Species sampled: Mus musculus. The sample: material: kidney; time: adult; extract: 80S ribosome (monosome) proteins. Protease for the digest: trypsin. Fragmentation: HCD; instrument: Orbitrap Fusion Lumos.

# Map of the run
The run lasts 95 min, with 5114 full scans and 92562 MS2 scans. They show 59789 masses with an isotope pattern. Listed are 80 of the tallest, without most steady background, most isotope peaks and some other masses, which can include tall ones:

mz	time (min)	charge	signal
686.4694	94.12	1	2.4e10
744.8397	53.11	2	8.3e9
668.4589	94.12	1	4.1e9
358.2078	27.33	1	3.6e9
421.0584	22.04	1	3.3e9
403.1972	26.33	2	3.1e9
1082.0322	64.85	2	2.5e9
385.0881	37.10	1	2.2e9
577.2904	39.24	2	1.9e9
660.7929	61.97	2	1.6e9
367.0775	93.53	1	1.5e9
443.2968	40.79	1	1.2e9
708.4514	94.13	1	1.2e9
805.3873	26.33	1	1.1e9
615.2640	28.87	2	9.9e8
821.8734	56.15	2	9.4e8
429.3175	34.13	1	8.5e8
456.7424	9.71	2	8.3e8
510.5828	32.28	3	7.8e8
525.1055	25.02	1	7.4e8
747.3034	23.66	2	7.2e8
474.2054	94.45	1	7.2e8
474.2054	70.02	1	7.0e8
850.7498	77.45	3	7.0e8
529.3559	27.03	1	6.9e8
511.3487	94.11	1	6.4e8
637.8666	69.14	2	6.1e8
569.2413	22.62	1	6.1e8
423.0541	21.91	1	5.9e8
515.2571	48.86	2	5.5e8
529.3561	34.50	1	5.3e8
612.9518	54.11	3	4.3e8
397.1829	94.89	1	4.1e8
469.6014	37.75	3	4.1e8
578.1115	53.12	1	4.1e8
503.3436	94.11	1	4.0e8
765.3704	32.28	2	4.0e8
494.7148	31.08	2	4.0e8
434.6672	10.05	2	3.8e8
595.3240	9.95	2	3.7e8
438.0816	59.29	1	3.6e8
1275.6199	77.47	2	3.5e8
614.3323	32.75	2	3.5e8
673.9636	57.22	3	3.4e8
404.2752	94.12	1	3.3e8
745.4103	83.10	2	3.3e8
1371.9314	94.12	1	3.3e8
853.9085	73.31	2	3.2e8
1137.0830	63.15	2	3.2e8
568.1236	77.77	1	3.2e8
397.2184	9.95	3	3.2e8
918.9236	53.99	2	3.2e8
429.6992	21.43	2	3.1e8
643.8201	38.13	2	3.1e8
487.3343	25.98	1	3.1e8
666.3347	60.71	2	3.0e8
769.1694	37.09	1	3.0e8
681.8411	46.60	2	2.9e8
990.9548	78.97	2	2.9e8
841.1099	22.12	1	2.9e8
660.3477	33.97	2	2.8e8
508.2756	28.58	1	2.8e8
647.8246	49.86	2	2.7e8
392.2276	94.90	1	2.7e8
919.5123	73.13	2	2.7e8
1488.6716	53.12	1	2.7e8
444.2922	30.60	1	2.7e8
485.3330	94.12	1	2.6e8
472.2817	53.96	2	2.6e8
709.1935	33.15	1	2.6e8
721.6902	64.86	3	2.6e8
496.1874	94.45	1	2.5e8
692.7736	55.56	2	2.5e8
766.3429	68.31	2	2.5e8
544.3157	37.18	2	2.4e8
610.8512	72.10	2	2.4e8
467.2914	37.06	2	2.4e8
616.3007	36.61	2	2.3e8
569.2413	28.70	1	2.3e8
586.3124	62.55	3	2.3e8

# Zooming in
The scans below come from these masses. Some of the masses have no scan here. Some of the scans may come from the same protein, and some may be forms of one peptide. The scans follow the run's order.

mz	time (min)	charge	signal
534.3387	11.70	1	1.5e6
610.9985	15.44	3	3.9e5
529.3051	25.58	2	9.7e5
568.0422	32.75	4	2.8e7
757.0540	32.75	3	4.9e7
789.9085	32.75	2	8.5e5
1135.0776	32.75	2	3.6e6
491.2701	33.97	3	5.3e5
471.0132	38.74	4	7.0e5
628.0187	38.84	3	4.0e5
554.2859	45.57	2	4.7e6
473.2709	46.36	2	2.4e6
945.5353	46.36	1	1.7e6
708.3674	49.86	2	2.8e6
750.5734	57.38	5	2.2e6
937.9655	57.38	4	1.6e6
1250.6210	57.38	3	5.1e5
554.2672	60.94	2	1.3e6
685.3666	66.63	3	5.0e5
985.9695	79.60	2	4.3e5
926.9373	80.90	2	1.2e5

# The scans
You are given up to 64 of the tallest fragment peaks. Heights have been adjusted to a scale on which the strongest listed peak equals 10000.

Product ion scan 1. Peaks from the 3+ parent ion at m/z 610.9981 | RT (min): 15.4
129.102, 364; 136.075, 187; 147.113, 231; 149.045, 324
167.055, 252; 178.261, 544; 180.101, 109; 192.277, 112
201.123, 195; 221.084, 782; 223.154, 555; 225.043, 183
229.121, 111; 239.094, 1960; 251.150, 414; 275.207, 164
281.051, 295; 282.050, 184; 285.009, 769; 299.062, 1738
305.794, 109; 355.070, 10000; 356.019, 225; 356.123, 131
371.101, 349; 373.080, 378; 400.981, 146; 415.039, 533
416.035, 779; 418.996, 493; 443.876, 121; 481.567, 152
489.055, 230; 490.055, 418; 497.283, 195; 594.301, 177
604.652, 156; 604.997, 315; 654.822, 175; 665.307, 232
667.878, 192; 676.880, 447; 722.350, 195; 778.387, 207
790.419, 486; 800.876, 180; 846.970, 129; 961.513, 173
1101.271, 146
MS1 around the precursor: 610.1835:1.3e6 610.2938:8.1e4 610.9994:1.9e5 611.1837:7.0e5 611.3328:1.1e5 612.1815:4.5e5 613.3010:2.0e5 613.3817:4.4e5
Interpreted peaks: 147.113 y1, 275.207 y2, 790.419 y13++, 251.150 b2, 665.307 b11++, 778.387 b13++, 129.102 y1-H2O, 223.154 a2
Leading candidate: HISFHQEQGHQLLKK as its M+1 isotope
Estimated confidence: 0.80
Source protein: Thiopurine S-methyltransferase (Tpmt, O55060), if the peptide is right

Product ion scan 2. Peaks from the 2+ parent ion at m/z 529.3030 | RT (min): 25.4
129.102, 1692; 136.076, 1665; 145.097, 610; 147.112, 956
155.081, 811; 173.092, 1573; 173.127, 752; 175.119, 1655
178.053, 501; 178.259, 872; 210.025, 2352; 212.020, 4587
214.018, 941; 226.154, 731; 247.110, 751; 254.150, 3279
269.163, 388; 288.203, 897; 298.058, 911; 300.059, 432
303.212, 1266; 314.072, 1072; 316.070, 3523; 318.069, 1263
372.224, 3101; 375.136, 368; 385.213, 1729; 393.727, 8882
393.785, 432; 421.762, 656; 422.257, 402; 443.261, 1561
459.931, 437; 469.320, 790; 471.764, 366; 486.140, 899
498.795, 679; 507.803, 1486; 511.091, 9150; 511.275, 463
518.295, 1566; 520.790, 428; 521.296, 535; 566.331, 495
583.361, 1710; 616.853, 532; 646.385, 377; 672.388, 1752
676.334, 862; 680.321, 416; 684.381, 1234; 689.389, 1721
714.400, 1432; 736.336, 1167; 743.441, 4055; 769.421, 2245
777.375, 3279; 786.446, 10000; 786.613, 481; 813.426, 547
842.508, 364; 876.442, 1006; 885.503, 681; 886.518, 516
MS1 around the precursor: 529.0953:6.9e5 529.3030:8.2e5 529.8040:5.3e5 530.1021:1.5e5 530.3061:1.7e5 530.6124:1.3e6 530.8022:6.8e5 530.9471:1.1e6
Interpreted peaks: 175.119 y1, 288.203 y2, 518.295 y4, 689.389 y5, 786.446 y6, 393.727 y6++, 443.261 y7++, 173.092 b2, 769.421 y6-NH3, 385.213 y6-NH3++, 155.081 b2-H2O, 254.150 b3-H2O, 145.097 a2, 520.790 precursor-NH3++, 521.296 precursor-NH3++ M+1
Leading candidate: ATVPK[Carbamyl]TEIR
Estimated confidence: 0.90
Source protein: Small ribosomal subunit protein eS24 (Rps24, P62849)

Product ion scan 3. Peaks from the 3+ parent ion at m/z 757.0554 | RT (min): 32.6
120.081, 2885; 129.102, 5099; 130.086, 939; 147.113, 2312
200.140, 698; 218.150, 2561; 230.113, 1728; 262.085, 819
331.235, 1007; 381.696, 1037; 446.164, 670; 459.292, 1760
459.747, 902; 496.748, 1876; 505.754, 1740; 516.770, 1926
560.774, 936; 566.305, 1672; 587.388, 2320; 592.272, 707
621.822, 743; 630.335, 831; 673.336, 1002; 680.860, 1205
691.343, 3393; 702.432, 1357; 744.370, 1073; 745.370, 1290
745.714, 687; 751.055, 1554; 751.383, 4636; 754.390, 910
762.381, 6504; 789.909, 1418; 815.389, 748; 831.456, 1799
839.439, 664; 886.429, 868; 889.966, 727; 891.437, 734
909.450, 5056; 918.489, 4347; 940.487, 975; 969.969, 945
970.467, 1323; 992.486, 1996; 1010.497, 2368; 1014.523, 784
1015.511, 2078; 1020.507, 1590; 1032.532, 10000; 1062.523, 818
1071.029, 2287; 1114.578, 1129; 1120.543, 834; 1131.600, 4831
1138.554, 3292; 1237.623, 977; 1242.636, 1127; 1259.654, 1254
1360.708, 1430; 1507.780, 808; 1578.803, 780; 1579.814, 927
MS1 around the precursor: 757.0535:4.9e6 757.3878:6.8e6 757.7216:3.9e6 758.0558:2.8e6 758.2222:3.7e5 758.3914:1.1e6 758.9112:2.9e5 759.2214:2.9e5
Interpreted peaks: 147.113 y1, 218.150 y2, 331.235 y3, 459.292 y5, 587.388 y6, 831.456 y8, 918.489 y9, 459.747 y9++, 1032.532 y10, 516.770 y10++, 1131.600 y11, 566.305 y11++, 1259.654 y12, 630.335 y12++, 1360.708 y13, 680.860 y13++, 1507.780 y14, 754.390 y14++, 1578.803 y15, 789.909 y15++, 839.439 y16++, 889.966 y17++, 940.487 y18++, 1020.507 y19++, 1071.029 y20++, 592.272 b5, 691.343 b6, 762.381 b7, 381.696 b7++, 909.450 b8, 1010.497 b9, 505.754 b9++, 1138.554 b10, 1237.623 b11, 969.969 b18++, 129.102 y1-H2O, 130.086 y1-NH3, 200.140 y2-H2O, 1014.523 y10-H2O, 1015.511 y10-NH3, 1114.578 y11-NH3, 1242.636 y12-NH3, 621.822 y12-NH3++, 1062.523 y20-NH3++, 673.336 b6-H2O, 744.370 b7-H2O, 891.437 b8-H2O, 992.486 b9-H2O, 496.748 b9-H2O++, 1120.543 b10-H2O, 560.774 b10-H2O++, 751.055 precursor-H2O+++, 751.383 precursor-NH3+++, 230.113 internal-TQ, 262.085 internal-TC[Carbamidomethyl], 120.081 imm F, 970.467 b18++ M+1, 1579.814 y15 M+1
Leading candidate: KTC[Carbamidomethyl]TTVAFTQVNSEDKGALAK
Estimated confidence: 0.99
Source protein: Large ribosomal subunit protein eL8 (Rpl7a, P12970)

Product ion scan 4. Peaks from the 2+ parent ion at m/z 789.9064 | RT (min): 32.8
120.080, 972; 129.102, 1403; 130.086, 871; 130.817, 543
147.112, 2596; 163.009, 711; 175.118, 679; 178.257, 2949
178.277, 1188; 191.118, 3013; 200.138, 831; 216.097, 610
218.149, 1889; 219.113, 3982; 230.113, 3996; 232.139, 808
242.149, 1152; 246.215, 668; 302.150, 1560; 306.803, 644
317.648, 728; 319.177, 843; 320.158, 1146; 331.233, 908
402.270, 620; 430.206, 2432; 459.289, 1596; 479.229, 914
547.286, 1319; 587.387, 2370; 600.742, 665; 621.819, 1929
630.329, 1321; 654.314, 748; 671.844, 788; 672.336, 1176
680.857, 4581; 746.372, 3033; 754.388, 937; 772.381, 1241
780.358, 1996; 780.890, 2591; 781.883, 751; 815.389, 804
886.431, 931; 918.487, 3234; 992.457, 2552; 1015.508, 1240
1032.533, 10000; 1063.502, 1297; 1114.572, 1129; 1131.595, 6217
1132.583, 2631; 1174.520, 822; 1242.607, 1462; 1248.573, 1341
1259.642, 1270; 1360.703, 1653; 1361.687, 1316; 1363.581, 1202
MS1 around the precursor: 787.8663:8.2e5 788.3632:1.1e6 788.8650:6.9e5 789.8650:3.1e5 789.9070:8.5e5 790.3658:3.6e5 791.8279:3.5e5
Relative to scan 3, the neutral mass is about 690.35 Da lighter. The two peak together, so the shorter may have broken off the longer in the ion source. Recurring here: that scan's y9, y10, y11, y12, y12++, y13, y13++ and y14++. Shifted by that mass: scan 3's b9 to 320.158 (b3 here), b11 to 547.286 (b5 here).
Interpreted peaks: 147.112 y1, 218.149 y2, 331.233 y3, 402.270 y4, 459.289 y5, 587.387 y6, 918.487 y9, 1032.533 y10, 1131.595 y11, 1259.642 y12, 630.329 y12++, 1360.703 y13, 680.857 y13++, 754.388 y14++, 219.113 b2, 320.158 b3, 547.286 b5, 1248.573 b12, 129.102 y1-H2O, 130.086 y1-NH3, 200.138 y2-H2O, 1015.508 y10-NH3, 1114.572 y11-NH3, 621.819 y12-NH3++, 671.844 y13-H2O++, 302.150 b3-H2O, 430.206 b4-H2O, 672.336 b13-H2O++, 191.118 a2, 780.890 precursor-H2O++, 230.113 internal-TQ, 242.149 internal-GAL, 120.080 imm F
Leading candidate: AFTQVNSEDKGALAK
Estimated confidence: 0.99
Source protein: Large ribosomal subunit protein eL8 (Rpl7a, P12970)

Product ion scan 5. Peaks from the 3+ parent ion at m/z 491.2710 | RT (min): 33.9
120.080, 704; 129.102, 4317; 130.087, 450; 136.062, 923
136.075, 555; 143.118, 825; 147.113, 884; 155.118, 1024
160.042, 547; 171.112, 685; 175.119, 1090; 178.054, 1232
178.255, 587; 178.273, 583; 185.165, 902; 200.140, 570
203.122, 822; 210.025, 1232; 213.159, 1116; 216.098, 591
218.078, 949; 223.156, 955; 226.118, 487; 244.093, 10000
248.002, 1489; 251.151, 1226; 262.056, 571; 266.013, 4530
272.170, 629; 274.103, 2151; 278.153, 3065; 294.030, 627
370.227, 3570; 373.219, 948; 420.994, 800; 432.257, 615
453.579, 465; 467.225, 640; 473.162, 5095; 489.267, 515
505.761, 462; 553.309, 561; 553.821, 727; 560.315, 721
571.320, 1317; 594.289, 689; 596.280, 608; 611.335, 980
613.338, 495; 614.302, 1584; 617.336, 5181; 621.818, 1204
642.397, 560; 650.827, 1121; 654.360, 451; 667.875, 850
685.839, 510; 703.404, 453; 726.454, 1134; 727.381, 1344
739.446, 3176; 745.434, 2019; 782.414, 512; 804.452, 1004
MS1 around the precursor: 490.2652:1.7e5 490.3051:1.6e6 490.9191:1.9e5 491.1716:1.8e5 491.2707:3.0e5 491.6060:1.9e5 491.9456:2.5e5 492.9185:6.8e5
Interpreted peaks: 175.119 y1, 432.257 y4, 560.315 y5, 617.336 y6, 745.434 y7, 373.219 y7++, 553.821 y10++, 611.335 y11++, 667.875 y12++, 251.151 b2, 467.225 b4, 727.381 b6, 596.280 b5-H2O, 223.156 a2, 120.080 imm F
Leading candidate: HLDTFLKGQSGLR
Estimated confidence: 0.99
Source protein: Thiopurine S-methyltransferase (Tpmt, O55060)

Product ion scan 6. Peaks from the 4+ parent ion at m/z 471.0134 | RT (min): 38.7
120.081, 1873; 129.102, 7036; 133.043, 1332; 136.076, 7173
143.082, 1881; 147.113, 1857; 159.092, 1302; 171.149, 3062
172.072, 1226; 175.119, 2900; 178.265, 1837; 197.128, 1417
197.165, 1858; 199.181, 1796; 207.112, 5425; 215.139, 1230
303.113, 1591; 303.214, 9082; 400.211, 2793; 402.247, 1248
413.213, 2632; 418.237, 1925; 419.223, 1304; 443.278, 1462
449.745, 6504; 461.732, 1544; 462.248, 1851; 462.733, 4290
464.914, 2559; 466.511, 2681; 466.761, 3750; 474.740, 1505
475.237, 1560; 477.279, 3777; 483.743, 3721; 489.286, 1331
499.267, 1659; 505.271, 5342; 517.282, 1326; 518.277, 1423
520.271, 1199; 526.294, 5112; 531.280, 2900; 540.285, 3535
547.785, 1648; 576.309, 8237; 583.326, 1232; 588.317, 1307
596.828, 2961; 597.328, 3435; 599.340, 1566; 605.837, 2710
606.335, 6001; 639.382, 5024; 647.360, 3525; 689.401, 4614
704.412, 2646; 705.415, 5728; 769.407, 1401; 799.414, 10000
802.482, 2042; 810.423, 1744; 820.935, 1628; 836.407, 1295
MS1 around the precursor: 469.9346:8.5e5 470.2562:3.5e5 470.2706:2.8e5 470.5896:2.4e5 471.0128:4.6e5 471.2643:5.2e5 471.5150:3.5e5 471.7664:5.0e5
Interpreted peaks: 175.119 y1, 303.214 y2, 418.237 y3, 505.271 y4, 576.309 y5, 689.401 y6, 802.482 y7, 483.743 b8++, 540.285 b9++, 596.828 b10++, 474.740 b8-H2O++, 475.237 b8-NH3++, 531.280 b9-H2O++, 588.317 b10-NH3++, 466.511 precursor-H2O++++, 466.761 precursor-NH3++++, 159.092 imm W, 597.328 b10++ M+1
Leading candidate: KINGEWHTIILASDKR
Estimated confidence: 0.99
Source protein: Major urinary protein 11 (Mup11, P04938) (or a close relative)

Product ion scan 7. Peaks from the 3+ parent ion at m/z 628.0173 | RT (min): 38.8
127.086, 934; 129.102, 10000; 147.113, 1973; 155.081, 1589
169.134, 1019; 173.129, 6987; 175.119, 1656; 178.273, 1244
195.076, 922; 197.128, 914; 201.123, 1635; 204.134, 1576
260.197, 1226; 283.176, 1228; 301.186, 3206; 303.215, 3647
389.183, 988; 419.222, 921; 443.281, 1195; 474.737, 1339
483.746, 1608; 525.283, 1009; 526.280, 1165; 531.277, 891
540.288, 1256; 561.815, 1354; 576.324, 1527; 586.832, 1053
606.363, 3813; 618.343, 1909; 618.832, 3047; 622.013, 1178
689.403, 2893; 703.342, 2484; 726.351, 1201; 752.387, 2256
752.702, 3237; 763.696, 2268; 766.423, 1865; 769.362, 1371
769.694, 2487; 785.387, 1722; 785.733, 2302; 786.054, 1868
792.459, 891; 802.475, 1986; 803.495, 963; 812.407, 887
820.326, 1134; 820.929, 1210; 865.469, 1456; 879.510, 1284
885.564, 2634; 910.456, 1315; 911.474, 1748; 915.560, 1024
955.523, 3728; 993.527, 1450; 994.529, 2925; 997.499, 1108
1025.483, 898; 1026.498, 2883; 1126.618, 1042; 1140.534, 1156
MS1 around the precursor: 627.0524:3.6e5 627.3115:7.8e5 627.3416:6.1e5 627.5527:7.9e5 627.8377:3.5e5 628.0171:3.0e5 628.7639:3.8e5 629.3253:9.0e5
Interpreted peaks: 175.119 y1, 303.215 y2, 689.403 y6, 802.475 y7, 915.560 y8, 483.746 b8++, 540.288 b9++, 474.737 b8-H2O++, 531.277 b9-H2O++, 622.013 precursor-NH3+++
Leading candidate: KINGEWHTIILASDKR as its M+1 isotope
Estimated confidence: 0.75
Source protein: Major urinary protein 11 (Mup11, P04938) (or a close relative), if the peptide is right

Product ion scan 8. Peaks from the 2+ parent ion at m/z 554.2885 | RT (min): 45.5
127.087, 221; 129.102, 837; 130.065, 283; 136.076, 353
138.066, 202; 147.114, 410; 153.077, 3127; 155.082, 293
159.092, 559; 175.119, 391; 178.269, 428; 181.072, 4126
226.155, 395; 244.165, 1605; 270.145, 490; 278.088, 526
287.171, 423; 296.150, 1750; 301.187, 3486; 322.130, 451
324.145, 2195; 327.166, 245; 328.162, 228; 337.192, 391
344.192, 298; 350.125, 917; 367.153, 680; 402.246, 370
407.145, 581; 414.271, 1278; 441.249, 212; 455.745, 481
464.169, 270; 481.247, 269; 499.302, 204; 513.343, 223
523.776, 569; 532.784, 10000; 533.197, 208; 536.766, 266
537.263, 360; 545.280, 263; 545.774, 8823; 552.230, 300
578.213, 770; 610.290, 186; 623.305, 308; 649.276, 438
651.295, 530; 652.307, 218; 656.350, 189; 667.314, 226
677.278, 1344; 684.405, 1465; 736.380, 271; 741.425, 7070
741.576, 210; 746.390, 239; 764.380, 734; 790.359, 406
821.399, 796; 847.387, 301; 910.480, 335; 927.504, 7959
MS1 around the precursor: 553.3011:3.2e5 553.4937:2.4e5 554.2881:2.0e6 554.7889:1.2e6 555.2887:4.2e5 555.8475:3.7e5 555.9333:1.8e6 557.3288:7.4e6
Interpreted peaks: 147.114 y1, 244.165 y2, 301.187 y3, 414.271 y4, 513.343 y5, 684.405 y7, 741.425 y8, 927.504 y9, 181.072 b1, 367.153 b2, 129.102 y1-H2O, 226.155 y2-H2O, 910.480 y9-NH3, 455.745 y9-NH3++, 578.213 b5-NH3, 677.278 b6-NH3, 790.359 b7-NH3, 847.387 b8-NH3, 153.077 a1, 545.280 precursor-H2O++, 545.774 precursor-NH3++, 127.087 internal-GP-CO, 155.082 internal-GP, 328.162 internal-GGNV, 159.092 imm W
Leading candidate: [Carbamyl]-HWGGNVLGPK
Estimated confidence: 0.90
Source protein: Large ribosomal subunit protein eL8 (Rpl7a, P12970)

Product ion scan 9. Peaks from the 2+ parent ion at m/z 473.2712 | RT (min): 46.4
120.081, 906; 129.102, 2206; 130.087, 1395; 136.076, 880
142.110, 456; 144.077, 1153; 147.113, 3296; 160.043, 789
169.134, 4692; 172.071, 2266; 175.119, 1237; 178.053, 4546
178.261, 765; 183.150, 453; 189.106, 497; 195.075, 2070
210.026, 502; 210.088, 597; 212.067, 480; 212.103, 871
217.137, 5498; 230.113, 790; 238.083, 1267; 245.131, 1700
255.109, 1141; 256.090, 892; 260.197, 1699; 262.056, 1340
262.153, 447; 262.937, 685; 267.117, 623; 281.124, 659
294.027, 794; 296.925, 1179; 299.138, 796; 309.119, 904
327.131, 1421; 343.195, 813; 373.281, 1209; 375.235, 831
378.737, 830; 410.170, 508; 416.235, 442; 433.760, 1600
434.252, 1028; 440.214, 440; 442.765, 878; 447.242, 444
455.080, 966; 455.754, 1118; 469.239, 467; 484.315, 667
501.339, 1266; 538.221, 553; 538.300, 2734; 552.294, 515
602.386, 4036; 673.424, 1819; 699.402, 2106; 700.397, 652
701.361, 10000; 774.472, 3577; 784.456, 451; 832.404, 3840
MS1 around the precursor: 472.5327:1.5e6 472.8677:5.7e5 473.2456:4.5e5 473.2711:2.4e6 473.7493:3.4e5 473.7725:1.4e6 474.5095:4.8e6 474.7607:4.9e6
Interpreted peaks: 147.113 y1, 260.197 y2, 373.281 y3, 501.339 y4, 602.386 y5, 673.424 y6, 774.472 y7, 172.071 b1, 129.102 y1-H2O, 130.087 y1-NH3, 484.315 y4-NH3, 378.737 y7-H2O++, 255.109 b2-H2O, 256.090 b2-NH3, 327.131 b3-NH3, 144.077 a1, 343.195 internal-TQL
Leading candidate: [Carbamyl]-QTATQLLK
Estimated confidence: 0.85
Source protein: Large ribosomal subunit protein eL8 (Rpl7a, P12970)

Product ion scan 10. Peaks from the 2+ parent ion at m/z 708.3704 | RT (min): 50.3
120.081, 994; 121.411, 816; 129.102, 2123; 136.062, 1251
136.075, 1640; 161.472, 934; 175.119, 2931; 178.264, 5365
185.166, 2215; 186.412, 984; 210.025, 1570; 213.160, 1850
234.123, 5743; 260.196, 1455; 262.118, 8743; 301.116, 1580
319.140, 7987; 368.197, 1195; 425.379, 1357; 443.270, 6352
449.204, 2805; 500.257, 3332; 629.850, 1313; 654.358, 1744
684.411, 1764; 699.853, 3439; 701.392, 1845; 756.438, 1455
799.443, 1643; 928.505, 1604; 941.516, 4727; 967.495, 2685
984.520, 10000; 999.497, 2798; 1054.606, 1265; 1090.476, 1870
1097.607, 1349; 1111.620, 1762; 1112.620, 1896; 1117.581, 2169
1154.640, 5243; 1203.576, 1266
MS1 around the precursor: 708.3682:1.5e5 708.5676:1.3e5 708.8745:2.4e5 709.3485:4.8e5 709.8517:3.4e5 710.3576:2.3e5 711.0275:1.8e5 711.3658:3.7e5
Interpreted peaks: 175.119 y1, 443.270 y3, 684.411 y5, 799.443 y6, 984.520 y8, 1097.607 y9, 1154.640 y10, 262.118 b2, 319.140 b3, 967.495 y8-NH3, 234.123 a2, 699.853 precursor-NH3++, 301.116 internal-GQD, 120.081 imm F
Leading candidate: NFGIGQDIQPK[Carbamyl]R
Estimated confidence: 0.90
Source protein: Large ribosomal subunit protein eL8 (Rpl7a, P12970)

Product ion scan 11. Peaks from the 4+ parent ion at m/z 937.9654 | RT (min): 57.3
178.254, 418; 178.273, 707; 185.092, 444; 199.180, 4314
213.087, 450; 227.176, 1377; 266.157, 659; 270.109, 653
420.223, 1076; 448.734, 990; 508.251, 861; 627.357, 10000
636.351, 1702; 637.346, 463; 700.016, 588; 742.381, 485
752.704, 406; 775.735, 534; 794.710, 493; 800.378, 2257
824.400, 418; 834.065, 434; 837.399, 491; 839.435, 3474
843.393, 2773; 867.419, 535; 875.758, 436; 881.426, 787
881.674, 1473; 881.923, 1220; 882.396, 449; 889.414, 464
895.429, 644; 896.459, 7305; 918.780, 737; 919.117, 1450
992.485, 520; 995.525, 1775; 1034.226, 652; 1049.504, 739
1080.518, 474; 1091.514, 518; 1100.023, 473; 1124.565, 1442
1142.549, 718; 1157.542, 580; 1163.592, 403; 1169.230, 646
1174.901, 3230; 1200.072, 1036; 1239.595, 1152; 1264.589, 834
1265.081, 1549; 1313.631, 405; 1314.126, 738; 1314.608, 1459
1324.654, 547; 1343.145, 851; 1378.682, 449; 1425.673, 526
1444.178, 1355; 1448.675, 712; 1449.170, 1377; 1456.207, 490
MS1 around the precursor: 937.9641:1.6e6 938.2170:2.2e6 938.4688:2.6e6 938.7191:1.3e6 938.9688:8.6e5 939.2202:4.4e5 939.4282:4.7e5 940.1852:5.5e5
Interpreted peaks: 627.357 y5, 742.381 y6, 839.435 y7, 420.223 y7++, 896.459 y8, 448.734 y8++, 995.525 y9, 1124.565 y10, 1239.595 y11, 1425.673 y12, 889.414 y15++, 1100.023 y19++, 1157.542 y20++, 1444.178 y25++, 1080.518 y28+++, 1142.549 y30+++, 1174.901 y31+++, 881.426 y31++++, 227.176 b2, 875.758 b23+++, 918.780 b24+++, 1091.514 y19-NH3++, 199.180 a2, 185.092 internal-PS, 213.087 internal-PD, 270.109 internal-GPD, 508.251 internal-PSVSH, 636.351 internal-PSVSHK, 881.674 y31++++ M+1, 881.923 y31++++ M+2, 919.117 b24+++ M+1
Leading candidate: ILPSVSHKPFESIDQGHVTHNWDEVGPDPNQLR
Estimated confidence: 0.90
Source protein: Homogentisate 1,2-dioxygenase (Hgd, O09173)

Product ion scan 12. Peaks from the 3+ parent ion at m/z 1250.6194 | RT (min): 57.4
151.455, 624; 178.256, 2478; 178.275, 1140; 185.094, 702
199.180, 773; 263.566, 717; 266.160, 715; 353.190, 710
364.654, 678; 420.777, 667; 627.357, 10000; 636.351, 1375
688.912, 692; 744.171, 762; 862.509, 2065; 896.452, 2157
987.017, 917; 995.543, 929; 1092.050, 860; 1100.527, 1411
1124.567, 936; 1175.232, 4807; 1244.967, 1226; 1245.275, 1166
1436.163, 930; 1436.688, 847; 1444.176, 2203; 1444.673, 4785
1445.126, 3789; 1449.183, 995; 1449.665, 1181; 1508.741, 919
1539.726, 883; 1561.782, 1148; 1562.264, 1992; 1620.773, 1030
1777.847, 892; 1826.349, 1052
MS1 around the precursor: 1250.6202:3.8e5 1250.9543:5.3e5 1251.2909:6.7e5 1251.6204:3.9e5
Against scan 11, this peptide measures about 1.00 Da heavier. Shared peaks include that scan's y5, y8, y9 and y10. Moved by the same mass, divided by the ion's charge: that scan's y19++ to 1100.527, y25++ to 1444.673, y31+++ to 1175.232.
Interpreted peaks: 627.357 y5, 896.452 y8, 995.543 y9, 1124.567 y10, 1539.726 y13, 1777.847 y15, 1100.527 y19++, 1444.673 y25++, 1508.741 y26++, 1620.773 y28++, 1175.232 y31+++, 862.509 b8, 987.017 b18++, 1562.264 b28++, 1436.163 y25-NH3++, 199.180 a2, 1244.967 precursor-NH3+++, 185.094 internal-PS, 636.351 internal-PSVSHK
Leading candidate: ILPSVSHKPFESIDQ[Deamidated]GHVTHNWDEVGPDPNQLR
Estimated confidence: 0.80
Could also be: ILPSVSHKPFESIDQGHVTHNWDEVGPDPNQLR as its M+1 isotope - 0.05
The 1 Da shift has two readings: isotope or deamidation.
Source protein: Homogentisate 1,2-dioxygenase (Hgd, O09173)

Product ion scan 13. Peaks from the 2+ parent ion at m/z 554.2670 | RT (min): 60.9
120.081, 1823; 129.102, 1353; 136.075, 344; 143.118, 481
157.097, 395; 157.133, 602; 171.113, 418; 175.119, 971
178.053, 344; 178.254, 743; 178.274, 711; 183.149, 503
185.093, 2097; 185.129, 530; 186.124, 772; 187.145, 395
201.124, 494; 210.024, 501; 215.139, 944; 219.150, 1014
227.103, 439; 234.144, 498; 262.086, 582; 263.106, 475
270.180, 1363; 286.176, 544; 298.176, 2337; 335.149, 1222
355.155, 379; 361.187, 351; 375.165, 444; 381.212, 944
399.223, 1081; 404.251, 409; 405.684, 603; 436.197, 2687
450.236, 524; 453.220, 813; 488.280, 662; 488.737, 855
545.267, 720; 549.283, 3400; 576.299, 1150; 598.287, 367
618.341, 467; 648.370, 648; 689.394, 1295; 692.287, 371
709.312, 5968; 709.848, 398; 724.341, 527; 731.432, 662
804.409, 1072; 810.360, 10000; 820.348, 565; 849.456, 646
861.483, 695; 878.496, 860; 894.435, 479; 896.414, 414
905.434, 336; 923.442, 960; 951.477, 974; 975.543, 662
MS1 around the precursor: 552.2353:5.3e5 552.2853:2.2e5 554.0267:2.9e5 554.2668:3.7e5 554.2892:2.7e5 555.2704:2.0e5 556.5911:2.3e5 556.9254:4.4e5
Interpreted peaks: 175.119 y1, 335.149 y2, 436.197 y3, 549.283 y4, 709.312 y5, 355.155 y5++, 810.360 y6, 405.684 y6++, 923.442 y7, 185.093 b2, 298.176 b3, 399.223 b4, 692.287 y5-NH3, 905.434 y7-H2O, 453.220 y7-H2O++, 488.737 y8-H2O++, 381.212 b4-H2O, 157.097 a2, 270.180 a3, 545.267 precursor-H2O++, 157.133 internal-AL-CO, 185.129 internal-AL, 187.145 internal-LT-CO, 215.139 internal-LT, 262.086 internal-TC[Carbamidomethyl], 286.176 internal-ALT
Leading candidate: [Acetyl]-AALTC[Carbamidomethyl]ITC[Carbamidomethyl]R
Estimated confidence: 0.99
Source protein: Cytoplasmic 60S subunit biogenesis factor ZNF622 (Znf622, Q91VY9)

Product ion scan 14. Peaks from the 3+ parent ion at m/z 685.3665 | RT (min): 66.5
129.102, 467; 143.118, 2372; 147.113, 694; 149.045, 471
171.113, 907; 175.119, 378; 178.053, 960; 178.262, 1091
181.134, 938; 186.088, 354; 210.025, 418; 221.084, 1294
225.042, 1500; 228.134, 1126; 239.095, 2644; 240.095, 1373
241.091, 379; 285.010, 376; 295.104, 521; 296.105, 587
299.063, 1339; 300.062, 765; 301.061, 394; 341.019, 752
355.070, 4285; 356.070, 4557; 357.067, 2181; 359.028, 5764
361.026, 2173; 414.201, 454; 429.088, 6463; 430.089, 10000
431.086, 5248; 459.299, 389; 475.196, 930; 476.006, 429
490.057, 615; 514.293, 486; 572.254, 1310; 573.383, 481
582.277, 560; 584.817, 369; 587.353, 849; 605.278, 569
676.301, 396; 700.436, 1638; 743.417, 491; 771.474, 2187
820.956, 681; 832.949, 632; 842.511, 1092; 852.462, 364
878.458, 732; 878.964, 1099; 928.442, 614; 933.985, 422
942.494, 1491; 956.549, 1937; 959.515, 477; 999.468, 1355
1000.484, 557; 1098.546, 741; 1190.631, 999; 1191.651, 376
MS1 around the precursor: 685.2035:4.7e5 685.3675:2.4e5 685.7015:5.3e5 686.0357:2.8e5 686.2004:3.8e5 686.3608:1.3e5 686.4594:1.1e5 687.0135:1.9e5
Interpreted peaks: 147.113 y1, 459.299 y4, 587.353 y5, 700.436 y6, 771.474 y7, 842.511 y8, 956.549 y9, 820.956 y16++, 878.458 y17++, 942.494 y19++, 171.113 b2, 228.134 b3, 414.201 b5, 928.442 b10, 999.468 b11, 1098.546 b12, 129.102 y1-H2O, 933.985 y19-NH3++, 143.118 a2, 878.964 y17++ M+1
Leading candidate: GLGADGVDKDAVNAAIQQAIK
Estimated confidence: 0.99
Source protein: Cytoplasmic 60S subunit biogenesis factor ZNF622 (Znf622, Q91VY9)

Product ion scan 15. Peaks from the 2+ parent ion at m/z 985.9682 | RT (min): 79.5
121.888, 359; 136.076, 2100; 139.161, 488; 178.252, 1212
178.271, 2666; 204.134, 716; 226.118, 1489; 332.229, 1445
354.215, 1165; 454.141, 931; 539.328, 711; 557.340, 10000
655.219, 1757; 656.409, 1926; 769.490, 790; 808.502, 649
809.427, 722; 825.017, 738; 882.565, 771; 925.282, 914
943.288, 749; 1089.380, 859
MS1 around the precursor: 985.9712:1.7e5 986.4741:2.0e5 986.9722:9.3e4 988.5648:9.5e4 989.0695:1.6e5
Interpreted peaks: 204.134 y2, 332.229 y3, 557.340 y5, 656.409 y6, 769.490 y7, 454.141 b3, 655.219 b5, 226.118 internal-PQ, 354.215 internal-PQK, 136.076 imm Y
Leading candidate: C[Pyro-carbamidomethyl]FYNSDGDFLIVPQKGK
Estimated confidence: 0.70
Source protein: Homogentisate 1,2-dioxygenase (Hgd, O09173), if the peptide is right

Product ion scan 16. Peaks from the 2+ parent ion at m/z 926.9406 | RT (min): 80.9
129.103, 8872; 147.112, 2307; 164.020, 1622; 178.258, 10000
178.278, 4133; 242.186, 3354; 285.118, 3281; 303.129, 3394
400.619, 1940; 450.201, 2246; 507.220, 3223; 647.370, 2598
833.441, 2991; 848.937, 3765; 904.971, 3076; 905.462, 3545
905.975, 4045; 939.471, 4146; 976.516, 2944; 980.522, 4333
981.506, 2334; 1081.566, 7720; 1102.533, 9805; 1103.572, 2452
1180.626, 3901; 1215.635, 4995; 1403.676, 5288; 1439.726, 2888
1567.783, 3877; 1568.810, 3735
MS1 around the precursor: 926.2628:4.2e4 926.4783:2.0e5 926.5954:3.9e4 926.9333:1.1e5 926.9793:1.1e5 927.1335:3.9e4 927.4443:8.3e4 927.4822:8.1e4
Interpreted peaks: 147.112 y1, 939.471 y8, 1102.533 y9, 1215.635 y10, 1403.676 y12, 303.129 b3, 450.201 b4, 507.220 b5, 129.103 y1-H2O, 285.118 b3-H2O
Leading candidate: [Carbamyl]-TTGFGMIYDSLDYAKK
Estimated confidence: 0.40
Source protein: Small ribosomal subunit protein eS24 (Rps24, P62849), if the peptide is right

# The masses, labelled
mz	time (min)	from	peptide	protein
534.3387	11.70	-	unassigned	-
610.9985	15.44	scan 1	HISFHQEQGHQLLKK as its M+1 isotope (uncertain)	Tpmt, if the peptide is right
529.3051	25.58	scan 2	ATVPK[Carbamyl]TEIR	Rps24
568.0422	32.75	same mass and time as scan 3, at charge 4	KTC[Carbamidomethyl]TTVAFTQVNSEDKGALAK	Rpl7a
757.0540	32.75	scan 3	KTC[Carbamidomethyl]TTVAFTQVNSEDKGALAK	Rpl7a
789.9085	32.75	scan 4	AFTQVNSEDKGALAK	Rpl7a
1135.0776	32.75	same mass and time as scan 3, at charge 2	KTC[Carbamidomethyl]TTVAFTQVNSEDKGALAK	Rpl7a
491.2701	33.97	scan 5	HLDTFLKGQSGLR	Tpmt
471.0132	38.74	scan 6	KINGEWHTIILASDKR	Mup11 (or a close relative)
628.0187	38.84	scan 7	KINGEWHTIILASDKR as its M+1 isotope (uncertain)	Mup11 (or a close relative), if the peptide is right
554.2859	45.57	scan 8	[Carbamyl]-HWGGNVLGPK	Rpl7a
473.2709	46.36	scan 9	[Carbamyl]-QTATQLLK	Rpl7a
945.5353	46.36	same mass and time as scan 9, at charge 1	[Carbamyl]-QTATQLLK	Rpl7a
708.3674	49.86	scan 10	NFGIGQDIQPK[Carbamyl]R	Rpl7a
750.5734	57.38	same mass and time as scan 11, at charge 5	ILPSVSHKPFESIDQGHVTHNWDEVGPDPNQLR	Hgd
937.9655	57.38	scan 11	ILPSVSHKPFESIDQGHVTHNWDEVGPDPNQLR	Hgd
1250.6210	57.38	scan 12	ILPSVSHKPFESIDQ[Deamidated]GHVTHNWDEVGPDPNQLR (uncertain)	Hgd
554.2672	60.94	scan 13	[Acetyl]-AALTC[Carbamidomethyl]ITC[Carbamidomethyl]R	Znf622
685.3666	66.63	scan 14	GLGADGVDKDAVNAAIQQAIK	Znf622
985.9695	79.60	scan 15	C[Pyro-carbamidomethyl]FYNSDGDFLIVPQKGK (uncertain)	Hgd, if the peptide is right
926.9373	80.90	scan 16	[Carbamyl]-TTGFGMIYDSLDYAKK (only a guess)	Rps24, if the peptide is right

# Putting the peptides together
- Scans 3, 4, 8, 9 and 10: 5 peptides of Large ribosomal subunit protein eL8 (Rpl7a, P12970). These scans cover residues 38-49, 90-97, 197-217 and 236-245 of its 266 residues.
- Scans 13 and 14: 2 peptides of Cytoplasmic 60S subunit biogenesis factor ZNF622 (Znf622, Q91VY9). These scans cover residues 2-10 and 119-139 of its 476 residues.